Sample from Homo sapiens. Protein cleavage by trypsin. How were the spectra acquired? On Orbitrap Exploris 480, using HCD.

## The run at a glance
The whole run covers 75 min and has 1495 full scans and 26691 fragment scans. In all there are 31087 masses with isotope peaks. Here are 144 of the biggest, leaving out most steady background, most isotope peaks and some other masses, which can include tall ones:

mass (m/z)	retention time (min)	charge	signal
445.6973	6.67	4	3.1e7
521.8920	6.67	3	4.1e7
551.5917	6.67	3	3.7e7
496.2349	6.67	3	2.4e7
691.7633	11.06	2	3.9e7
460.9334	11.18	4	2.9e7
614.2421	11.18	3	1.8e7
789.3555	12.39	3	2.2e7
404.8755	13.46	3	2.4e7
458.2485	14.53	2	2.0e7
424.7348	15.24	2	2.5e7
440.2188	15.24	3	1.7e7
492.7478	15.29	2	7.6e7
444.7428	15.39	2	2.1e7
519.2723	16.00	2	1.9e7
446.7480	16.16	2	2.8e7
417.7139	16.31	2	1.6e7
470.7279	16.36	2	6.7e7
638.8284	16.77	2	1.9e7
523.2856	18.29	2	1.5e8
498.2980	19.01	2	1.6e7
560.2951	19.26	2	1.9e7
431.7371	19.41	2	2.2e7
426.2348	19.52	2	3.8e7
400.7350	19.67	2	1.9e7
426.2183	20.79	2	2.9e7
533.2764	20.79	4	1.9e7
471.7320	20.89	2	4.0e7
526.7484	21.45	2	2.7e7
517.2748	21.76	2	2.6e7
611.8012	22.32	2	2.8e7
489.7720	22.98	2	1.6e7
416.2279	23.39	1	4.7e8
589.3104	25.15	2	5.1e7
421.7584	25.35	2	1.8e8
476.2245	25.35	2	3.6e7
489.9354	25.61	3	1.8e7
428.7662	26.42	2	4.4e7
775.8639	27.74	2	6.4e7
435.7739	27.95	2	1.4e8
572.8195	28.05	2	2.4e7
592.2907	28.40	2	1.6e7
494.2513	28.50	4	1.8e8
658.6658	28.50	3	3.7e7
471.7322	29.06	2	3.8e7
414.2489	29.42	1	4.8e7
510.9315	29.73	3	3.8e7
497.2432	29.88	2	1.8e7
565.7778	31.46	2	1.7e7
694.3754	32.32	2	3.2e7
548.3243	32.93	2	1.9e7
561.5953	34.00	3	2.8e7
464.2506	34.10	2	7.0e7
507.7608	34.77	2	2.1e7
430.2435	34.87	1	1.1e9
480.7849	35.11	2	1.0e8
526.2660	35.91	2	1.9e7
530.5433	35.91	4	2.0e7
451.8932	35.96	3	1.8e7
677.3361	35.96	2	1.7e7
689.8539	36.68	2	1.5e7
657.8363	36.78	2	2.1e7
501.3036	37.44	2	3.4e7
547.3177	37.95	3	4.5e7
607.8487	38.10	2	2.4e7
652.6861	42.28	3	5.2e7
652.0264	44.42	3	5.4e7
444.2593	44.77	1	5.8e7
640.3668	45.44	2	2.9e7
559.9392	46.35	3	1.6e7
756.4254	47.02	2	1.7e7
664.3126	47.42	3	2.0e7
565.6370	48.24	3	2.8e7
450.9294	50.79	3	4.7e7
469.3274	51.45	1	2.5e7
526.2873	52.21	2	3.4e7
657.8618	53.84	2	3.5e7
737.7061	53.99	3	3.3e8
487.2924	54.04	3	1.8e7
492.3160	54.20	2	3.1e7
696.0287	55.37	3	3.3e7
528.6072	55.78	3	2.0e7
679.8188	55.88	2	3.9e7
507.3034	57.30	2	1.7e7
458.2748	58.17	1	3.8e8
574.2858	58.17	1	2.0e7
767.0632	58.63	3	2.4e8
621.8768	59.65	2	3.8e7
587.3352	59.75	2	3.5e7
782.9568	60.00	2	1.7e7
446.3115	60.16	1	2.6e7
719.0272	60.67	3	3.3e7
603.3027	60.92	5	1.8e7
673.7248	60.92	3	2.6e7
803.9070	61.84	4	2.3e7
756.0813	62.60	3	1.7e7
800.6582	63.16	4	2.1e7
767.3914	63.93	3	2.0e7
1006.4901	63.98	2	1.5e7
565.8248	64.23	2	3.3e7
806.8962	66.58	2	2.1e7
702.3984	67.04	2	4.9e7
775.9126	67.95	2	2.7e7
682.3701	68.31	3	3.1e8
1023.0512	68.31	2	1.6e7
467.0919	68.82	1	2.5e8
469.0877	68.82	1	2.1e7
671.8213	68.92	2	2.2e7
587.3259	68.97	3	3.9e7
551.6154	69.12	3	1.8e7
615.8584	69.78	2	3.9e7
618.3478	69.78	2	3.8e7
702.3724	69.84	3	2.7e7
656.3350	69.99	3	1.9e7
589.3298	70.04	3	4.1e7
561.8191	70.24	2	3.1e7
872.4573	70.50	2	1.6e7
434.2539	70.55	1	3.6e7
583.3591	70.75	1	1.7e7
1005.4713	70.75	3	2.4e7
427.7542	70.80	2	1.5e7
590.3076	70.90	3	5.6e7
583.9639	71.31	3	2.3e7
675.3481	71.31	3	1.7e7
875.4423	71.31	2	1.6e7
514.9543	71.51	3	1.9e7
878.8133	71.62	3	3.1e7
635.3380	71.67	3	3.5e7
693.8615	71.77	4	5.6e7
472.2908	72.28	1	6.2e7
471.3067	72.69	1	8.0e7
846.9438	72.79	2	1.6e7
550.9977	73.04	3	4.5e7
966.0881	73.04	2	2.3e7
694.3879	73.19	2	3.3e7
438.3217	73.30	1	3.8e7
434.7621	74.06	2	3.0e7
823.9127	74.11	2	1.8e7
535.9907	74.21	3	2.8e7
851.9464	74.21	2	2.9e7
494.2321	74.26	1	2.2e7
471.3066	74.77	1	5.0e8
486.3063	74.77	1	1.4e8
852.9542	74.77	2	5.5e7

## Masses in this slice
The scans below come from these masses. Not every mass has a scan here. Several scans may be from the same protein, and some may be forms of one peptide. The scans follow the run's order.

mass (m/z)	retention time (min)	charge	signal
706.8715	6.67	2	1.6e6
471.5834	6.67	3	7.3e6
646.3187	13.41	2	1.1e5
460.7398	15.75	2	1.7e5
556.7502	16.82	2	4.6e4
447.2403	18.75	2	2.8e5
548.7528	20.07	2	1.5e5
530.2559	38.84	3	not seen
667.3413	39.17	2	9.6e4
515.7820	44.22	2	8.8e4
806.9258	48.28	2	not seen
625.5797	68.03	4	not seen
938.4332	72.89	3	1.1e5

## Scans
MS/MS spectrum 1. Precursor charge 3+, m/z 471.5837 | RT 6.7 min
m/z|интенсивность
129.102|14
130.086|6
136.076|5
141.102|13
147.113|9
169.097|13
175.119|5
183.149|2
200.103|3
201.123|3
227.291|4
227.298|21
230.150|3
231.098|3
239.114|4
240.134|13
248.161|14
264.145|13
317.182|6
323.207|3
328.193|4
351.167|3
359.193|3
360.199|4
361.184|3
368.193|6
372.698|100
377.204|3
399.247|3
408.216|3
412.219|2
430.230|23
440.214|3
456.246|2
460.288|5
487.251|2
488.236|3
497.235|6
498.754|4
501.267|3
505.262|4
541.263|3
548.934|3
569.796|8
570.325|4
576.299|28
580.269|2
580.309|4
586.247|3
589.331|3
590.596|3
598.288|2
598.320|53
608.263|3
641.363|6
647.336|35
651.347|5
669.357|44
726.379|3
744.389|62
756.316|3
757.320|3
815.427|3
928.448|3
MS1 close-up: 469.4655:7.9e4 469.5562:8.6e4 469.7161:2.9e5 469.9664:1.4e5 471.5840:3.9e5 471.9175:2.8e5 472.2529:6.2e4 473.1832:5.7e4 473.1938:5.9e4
Candidate: KTEAPAAPAAQETK
Chance of being right: 0.99
Source protein: Brain acid soluble protein 1 (BASP1, P80723)
Assignments: {"y1-H2O": 129.102, "y1-NH3": 130.086, "internal AP-CO": 141.102, "y1": 147.113, "internal AP": 169.097, "internal AQ": 200.103, "b2": 230.150, "internal TE": 231.098, "internal APA": 240.134, "y2": 248.161, "b5++": 264.145, "b3": 359.193, "internal PAAQ": 368.193, "y7++": 372.698, "y3": 377.204, "y8++": 408.216, "b4-H2O": 412.219, "b4": 430.230, "y4-H2O": 487.251, "y4-NH3": 488.236, "internal PAAQE": 497.235, "y4": 505.262, "a6": 570.325, "y5": 576.299, "b6-H2O": 580.309, "internal PAAQET": 598.288, "b6": 598.320, "a7": 641.363, "y6": 647.336, "b7-H2O": 651.347, "b7": 669.357, "y7-H2O": 726.379, "y7": 744.389, "y8": 815.427}

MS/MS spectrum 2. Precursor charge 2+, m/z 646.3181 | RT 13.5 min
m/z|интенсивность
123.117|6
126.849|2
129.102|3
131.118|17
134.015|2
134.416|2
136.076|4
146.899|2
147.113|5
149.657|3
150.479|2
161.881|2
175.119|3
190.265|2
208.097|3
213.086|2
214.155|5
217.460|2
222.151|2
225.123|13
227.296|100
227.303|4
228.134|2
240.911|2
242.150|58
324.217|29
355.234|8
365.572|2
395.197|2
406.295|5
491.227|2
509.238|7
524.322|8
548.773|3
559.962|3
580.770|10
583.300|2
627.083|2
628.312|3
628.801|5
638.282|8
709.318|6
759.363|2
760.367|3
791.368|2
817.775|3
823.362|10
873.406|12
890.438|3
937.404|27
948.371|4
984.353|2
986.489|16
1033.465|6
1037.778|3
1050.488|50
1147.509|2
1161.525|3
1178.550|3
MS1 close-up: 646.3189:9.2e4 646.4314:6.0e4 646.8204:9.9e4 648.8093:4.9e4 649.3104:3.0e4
Candidate: IQINNAENTM(ox)K
Chance of being right: 0.99
Source protein: Laminin subunit alpha-4 (LAMA4, Q16363)
Assignments: {"y1-H2O": 129.102, "y1": 147.113, "a2": 214.155, "b2-NH3": 225.123, "internal IN": 228.134, "b2": 242.150, "b3": 355.234, "y3": 395.197, "y4-H2O": 491.227, "y4": 509.238, "y10-H2O++": 580.770, "y5": 638.282, "y6": 709.318, "y7-CH4SO": 759.363, "y7": 823.362, "y8-CH4SO": 873.406, "y8": 937.404, "y9-CH4SO": 986.489, "y9-NH3": 1033.465, "y9": 1050.488, "y10-NH3": 1161.525, "y10": 1178.550}

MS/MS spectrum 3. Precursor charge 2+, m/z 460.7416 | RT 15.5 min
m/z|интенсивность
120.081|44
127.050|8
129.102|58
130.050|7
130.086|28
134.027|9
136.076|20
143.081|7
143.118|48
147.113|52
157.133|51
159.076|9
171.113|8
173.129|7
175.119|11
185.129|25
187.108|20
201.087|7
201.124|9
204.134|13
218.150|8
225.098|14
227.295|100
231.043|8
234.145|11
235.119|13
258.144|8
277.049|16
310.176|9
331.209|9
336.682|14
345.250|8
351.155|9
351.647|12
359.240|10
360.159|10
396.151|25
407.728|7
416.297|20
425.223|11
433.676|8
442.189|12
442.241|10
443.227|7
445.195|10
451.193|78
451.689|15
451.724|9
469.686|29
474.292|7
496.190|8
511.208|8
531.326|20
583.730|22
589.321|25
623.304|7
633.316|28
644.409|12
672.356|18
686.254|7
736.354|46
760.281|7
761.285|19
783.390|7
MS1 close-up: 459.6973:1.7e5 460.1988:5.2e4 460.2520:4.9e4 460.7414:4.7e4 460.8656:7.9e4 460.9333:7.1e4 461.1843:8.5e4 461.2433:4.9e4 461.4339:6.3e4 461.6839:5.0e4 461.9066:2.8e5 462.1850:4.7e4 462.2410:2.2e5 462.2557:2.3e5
Candidate: ALM(ox)DEVVK
Chance of being right: 0.99
Source protein: Phosphoglycerate kinase 1 (PGK1, P00558)
Assignments: {"y1-H2O": 129.102, "y1-NH3": 130.086, "y1": 147.113, "a2": 157.133, "b2": 185.129, "y3": 345.250, "y7++": 425.223, "y4": 474.292, "y5": 589.321, "y6-CH4SO": 672.356, "y6": 736.354}

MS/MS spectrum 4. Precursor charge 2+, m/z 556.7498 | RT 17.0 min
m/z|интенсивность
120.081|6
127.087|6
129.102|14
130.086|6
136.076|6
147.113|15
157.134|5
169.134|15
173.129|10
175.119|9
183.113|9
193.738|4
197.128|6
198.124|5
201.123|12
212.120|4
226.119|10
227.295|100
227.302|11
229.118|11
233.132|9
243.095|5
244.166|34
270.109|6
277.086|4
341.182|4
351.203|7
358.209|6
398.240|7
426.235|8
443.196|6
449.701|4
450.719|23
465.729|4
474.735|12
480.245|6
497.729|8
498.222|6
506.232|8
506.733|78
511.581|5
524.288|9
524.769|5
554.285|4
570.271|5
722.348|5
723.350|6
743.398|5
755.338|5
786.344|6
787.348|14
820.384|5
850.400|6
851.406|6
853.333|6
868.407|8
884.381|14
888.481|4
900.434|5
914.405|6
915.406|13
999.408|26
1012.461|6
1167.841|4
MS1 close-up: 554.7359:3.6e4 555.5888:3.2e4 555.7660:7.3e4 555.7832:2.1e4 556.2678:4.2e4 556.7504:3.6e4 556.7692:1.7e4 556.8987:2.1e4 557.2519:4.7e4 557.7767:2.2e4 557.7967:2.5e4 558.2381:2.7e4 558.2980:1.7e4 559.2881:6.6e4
Candidate: LDEM(ox)QEGFK
Chance of being right: 0.99
Source protein: PTB domain-containing engulfment adapter protein 1 (GULP1, Q9UBP9)
Assignments: {"immonium F": 120.081, "y1-H2O": 129.102, "y1-NH3": 130.086, "y1": 147.113, "a2": 201.123, "b2": 229.118, "y3": 351.203, "y4": 480.245, "y6": 755.338, "y7-CH4SO": 820.384, "y7": 884.381, "y8": 999.408}
Looks chimeric with: VPQTDM(ox)TFR, 2+, precursor 555.77. Ions: y1 175.119, b2 197.128, b4 426.235, y4 570.271, y6 786.344, y7 914.405

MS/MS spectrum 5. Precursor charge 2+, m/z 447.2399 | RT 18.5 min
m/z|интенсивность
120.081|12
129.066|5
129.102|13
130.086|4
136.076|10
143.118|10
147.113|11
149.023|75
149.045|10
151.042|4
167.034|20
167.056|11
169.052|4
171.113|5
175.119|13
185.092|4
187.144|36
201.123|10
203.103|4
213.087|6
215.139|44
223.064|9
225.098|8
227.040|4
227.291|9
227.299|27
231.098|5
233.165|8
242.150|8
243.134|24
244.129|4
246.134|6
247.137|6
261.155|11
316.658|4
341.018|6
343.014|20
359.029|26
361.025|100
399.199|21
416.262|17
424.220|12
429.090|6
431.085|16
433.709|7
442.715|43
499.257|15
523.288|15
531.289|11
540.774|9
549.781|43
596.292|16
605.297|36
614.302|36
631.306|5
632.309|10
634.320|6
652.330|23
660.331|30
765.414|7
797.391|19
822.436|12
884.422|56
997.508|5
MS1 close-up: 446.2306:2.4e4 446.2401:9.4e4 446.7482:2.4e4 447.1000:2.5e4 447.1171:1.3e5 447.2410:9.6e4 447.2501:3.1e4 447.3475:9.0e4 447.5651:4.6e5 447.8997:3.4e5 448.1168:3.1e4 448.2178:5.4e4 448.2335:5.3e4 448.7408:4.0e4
Candidate: AGLQ(deam)VYNK
Chance of being right: 0.90
Source protein: CD59 glycoprotein (CD59, P13987)
Assignments: {"b2": 129.066, "y1-H2O": 129.102, "y1-NH3": 130.086, "immonium Y": 136.076, "y1": 147.113, "b3": 242.150, "y2-NH3": 244.129, "y2": 261.155, "y3": 424.220, "y4": 523.288, "y5": 652.330, "y6": 765.414, "y7": 822.436}

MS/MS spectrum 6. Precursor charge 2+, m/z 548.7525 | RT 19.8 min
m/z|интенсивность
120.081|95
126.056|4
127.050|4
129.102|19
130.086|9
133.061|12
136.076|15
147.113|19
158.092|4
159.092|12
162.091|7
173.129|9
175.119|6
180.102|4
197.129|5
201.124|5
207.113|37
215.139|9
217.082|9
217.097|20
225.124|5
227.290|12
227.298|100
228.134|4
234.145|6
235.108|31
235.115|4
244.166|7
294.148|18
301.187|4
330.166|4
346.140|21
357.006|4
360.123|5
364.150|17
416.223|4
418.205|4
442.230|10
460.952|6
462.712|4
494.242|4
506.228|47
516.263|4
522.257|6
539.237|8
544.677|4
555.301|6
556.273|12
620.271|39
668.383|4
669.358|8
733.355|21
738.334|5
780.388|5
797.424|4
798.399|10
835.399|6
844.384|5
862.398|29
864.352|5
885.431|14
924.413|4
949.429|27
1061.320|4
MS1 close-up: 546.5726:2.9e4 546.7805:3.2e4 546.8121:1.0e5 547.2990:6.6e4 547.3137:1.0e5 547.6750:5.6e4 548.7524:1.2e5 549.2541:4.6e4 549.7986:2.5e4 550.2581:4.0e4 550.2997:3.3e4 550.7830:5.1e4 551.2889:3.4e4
Candidate: FSEINPDM(ox)K
Chance of being right: 0.99
Source protein: Adhesion G protein-coupled receptor E5 (ADGRE5, P48960)
Assignments: {"immonium F": 120.081, "y1-H2O": 129.102, "y1-NH3": 130.086, "y1": 147.113, "a2": 207.113, "internal SE": 217.082, "b2-H2O": 217.097, "internal IN": 228.134, "b2": 235.108, "y2": 294.148, "internal SEI": 330.166, "b3-H2O": 346.140, "internal PDM(ox)": 360.123, "b3": 364.150, "y4-CH4SO": 442.230, "y4": 506.228, "y5-CH4SO": 556.273, "y5": 620.271, "y6-CH4SO": 669.358, "y6": 733.355, "y7-CH4SO": 798.399, "y7-H2O": 844.384, "y7": 862.398, "y8-CH4SO": 885.431, "y8": 949.429}

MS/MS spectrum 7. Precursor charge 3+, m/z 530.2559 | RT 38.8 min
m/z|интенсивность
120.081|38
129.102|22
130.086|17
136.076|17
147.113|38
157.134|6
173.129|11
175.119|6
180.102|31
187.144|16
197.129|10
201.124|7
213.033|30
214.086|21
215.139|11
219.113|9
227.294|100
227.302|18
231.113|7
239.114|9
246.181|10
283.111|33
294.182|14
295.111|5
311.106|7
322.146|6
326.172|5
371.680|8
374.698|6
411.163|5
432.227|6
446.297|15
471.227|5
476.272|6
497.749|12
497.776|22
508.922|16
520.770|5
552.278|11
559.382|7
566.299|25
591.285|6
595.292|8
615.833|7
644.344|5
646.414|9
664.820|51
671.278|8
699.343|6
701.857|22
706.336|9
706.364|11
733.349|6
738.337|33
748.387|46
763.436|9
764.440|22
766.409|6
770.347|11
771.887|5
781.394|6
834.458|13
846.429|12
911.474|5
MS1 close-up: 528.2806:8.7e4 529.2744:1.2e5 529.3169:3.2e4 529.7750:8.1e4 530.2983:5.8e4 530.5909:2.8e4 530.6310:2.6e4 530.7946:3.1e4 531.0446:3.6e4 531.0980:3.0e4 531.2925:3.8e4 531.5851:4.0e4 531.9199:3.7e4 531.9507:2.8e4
Candidate: LM(ox)FDRSEVYGPMK
Chance of being right: 0.99
Source protein: Aminopeptidase N (ANPEP, P15144)
Assignments: {"immonium F": 120.081, "y1-H2O": 129.102, "y1-NH3": 130.086, "immonium Y": 136.076, "y1": 147.113, "b2-CH4SO": 197.129, "y4": 432.227, "prec-CH4SO+++": 508.922, "y10++": 591.285, "y5": 595.292, "y11++": 664.820, "y12-CH4SO++": 706.336, "y12++": 738.337}
Looks chimeric with: GRVSVPTHPEAVGDASLTVVK, 4+, precursor 530.54. Ions: y2 246.181, y4 446.297, y5 559.382, y6 646.414, b8 834.458

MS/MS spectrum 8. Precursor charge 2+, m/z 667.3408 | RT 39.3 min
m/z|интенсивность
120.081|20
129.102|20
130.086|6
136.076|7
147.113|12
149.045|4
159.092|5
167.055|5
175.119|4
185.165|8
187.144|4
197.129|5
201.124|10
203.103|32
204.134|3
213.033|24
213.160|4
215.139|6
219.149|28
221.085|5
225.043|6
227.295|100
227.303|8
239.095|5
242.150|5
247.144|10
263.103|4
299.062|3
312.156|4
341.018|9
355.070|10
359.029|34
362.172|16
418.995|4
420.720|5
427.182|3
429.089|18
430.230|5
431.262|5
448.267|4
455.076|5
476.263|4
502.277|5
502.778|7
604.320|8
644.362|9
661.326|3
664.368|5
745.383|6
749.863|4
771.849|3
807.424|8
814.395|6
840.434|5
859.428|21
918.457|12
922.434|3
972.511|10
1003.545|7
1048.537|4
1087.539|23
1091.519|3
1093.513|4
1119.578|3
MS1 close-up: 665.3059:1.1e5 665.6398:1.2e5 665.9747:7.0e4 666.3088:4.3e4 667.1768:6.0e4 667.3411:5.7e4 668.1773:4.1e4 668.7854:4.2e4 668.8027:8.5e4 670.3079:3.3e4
Candidate: VFDINNEANGIK
Chance of being right: 0.99
Source protein: Ras-related protein Rab-2A (RAB2A, P61019)
Assignments: {"immonium F": 120.081, "y1-H2O": 129.102, "y1-NH3": 130.086, "y1": 147.113, "a2": 219.149, "b2": 247.144, "b3": 362.172, "y4": 431.262, "y7": 745.383, "y8": 859.428, "y9": 972.511, "y10": 1087.539}

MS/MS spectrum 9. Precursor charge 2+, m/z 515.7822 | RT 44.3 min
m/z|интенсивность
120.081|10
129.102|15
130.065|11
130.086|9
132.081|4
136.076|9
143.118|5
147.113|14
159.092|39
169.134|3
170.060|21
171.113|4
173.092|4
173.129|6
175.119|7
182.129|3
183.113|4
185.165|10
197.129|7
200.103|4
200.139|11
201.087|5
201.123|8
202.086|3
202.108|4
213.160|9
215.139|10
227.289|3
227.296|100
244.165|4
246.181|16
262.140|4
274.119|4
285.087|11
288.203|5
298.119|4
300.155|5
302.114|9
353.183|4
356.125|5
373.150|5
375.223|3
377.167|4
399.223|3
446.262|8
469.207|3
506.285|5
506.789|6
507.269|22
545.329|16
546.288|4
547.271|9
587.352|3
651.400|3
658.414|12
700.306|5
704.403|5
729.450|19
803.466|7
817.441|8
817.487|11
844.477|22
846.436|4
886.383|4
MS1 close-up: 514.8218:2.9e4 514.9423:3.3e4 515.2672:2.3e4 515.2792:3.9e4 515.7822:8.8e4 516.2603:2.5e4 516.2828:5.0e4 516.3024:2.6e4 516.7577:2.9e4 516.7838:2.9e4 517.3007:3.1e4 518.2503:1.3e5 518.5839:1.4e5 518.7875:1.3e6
Candidate: WDAIVAEVK
Chance of being right: 0.99
Source protein: Utrophin (UTRN, P46939)
Assignments: {"y1-H2O": 129.102, "y1-NH3": 130.086, "y1": 147.113, "immonium W": 159.092, "y2": 246.181, "a2": 274.119, "internal DAI": 300.155, "b2": 302.114, "b3": 373.150, "y3": 375.223, "internal DAIV": 399.223, "y4": 446.262, "prec-NH3++": 507.269, "y5": 545.329, "y6": 658.414, "y7": 729.450, "y8": 844.477}

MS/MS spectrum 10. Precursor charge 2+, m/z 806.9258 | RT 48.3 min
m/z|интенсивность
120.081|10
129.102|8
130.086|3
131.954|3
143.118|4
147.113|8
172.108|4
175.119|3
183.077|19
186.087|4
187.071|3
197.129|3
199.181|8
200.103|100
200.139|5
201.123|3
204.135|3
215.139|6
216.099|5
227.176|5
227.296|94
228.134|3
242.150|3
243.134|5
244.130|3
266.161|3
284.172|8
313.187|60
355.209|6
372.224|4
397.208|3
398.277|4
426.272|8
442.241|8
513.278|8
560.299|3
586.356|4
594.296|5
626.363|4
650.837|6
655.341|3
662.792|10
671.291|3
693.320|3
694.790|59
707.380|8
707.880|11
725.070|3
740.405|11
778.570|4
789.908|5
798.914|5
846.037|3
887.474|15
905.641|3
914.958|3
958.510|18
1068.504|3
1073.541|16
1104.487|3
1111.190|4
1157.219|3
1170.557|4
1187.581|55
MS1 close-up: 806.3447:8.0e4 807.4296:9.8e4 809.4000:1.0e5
Candidate: AQIINDAFNLASAHK
Chance of being right: 0.99
Source protein: Aminopeptidase N (ANPEP, P15144)
Assignments: {"immonium F": 120.081, "y1-H2O": 129.102, "y1-NH3": 130.086, "y1": 147.113, "a2": 172.108, "b2-NH3": 183.077, "internal DA": 187.071, "internal II-CO": 199.181, "b2": 200.103, "internal IN-CO": 200.139, "internal II": 227.176, "internal IN": 228.134, "internal QI": 242.150, "y2-H2O": 266.161, "y2": 284.172, "b3": 313.187, "y3": 355.209, "a4": 398.277, "b4": 426.272, "y4": 442.241, "y5": 513.278, "y11++": 594.296, "y6": 626.363, "y12++": 650.837, "b6": 655.341, "y13++": 707.380, "y13++ 13C": 707.880, "y7": 740.405, "y8": 887.474, "y9": 958.510, "y10": 1073.541, "y11-NH3": 1170.557, "y11": 1187.581}

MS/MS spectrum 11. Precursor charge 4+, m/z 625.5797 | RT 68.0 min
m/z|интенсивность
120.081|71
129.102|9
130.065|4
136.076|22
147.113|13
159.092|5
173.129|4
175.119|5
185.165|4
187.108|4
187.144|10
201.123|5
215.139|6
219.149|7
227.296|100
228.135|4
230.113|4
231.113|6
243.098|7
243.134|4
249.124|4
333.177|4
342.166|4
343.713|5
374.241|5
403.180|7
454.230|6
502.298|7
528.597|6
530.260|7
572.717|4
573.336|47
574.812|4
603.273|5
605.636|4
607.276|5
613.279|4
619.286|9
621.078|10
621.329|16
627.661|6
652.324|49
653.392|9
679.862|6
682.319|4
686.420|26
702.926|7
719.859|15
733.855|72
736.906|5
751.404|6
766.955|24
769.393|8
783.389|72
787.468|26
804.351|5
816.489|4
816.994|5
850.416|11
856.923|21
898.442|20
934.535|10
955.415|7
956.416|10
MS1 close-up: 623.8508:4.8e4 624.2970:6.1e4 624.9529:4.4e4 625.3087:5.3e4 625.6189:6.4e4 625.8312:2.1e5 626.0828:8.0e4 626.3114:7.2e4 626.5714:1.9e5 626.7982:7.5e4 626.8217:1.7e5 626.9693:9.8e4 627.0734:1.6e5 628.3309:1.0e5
Candidate: ADLEQRHPQLDYVFTLAQNLK
Chance of being right: 0.99
Source protein: Utrophin (UTRN, P46939)
Assignments: {"immonium F": 120.081, "y1-H2O": 129.102, "immonium Y": 136.076, "y1": 147.113, "internal TL-CO": 187.144, "internal TL": 215.139, "internal NL": 228.135, "internal FT-H2O": 231.113, "internal LE": 243.134, "internal FT": 249.124, "y6++": 343.713, "y3": 374.241, "internal PQLD": 454.230, "y4": 502.298, "y5": 573.336, "prec-H2O++++": 621.078, "prec-NH3++++": 621.329, "b11++": 652.324, "y6": 686.420, "b12++": 733.855, "b13++": 783.389, "y7": 787.468, "b7": 850.416, "b14++": 856.923, "b15-H2O++": 898.442, "y8": 934.535}

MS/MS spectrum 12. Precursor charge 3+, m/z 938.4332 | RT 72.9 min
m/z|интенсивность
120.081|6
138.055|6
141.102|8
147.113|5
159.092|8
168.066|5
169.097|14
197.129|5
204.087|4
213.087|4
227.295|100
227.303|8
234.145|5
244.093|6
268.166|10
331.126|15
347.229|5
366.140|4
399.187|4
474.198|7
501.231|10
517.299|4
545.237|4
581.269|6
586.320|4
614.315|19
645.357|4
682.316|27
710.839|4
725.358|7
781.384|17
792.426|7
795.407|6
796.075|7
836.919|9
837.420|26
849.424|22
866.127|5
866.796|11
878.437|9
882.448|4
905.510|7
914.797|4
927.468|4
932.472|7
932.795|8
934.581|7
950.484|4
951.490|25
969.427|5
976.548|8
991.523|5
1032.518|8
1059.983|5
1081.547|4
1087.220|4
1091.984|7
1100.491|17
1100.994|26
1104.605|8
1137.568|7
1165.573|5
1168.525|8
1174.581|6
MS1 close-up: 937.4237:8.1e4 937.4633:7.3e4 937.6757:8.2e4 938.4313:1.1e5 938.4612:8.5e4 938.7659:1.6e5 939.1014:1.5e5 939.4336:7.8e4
Candidate: SDQIGLPDFNAGAM(ox)ENWGLVTYREN
Chance of being right: 0.80
Lower-ranked matches: SDQIGLP(ox)DFNAGAMENWGLVTYREN (prob. 0.05)
Source protein: Aminopeptidase N (ANPEP, P15144)
Assignments (first sequence): {"immonium F": 120.081, "immonium W": 159.092, "y2-H2O": 244.093, "internal GLP": 268.166, "b3": 331.126, "internal PDFN": 474.198, "b5": 501.231, "internal PDFNA": 545.237, "y4": 581.269, "a6": 586.320, "b6": 614.315, "y5": 682.316, "y6": 781.384, "y8": 951.490, "y19-NH3++": 1091.984, "y19++": 1100.491, "y19++ 13C": 1100.994, "y9": 1137.568}

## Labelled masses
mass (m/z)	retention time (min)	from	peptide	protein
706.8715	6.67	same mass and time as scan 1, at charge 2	KTEAPAAPAAQETK	BASP1
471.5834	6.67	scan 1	KTEAPAAPAAQETK	BASP1
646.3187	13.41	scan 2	IQINNAENTM(ox)K	LAMA4
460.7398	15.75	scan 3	ALM(ox)DEVVK	PGK1
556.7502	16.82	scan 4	LDEM(ox)QEGFK	GULP1
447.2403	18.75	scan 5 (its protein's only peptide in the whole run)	AGLQ(deam)VYNK	CD59 (rests on one peptide)
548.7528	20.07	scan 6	FSEINPDM(ox)K	ADGRE5
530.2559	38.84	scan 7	LM(ox)FDRSEVYGPMK	ANPEP
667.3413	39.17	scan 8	VFDINNEANGIK	RAB2A
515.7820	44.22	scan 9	WDAIVAEVK	UTRN
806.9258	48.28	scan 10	AQIINDAFNLASAHK	ANPEP
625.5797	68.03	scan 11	ADLEQRHPQLDYVFTLAQNLK	UTRN
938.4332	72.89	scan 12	SDQIGLPDFNAGAM(ox)ENWGLVTYREN (site uncertain)	ANPEP

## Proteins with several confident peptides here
- Scans 7, 10 and 12: 3 peptides of Aminopeptidase N (ANPEP, P15144). These scans cover residues 341-365, 659-673 and 707-719 of its 967 residues.
- Scans 9 and 11: 2 peptides of Utrophin (UTRN, P46939). These scans cover residues 2065-2073 and 2274-2294 of its 3433 residues.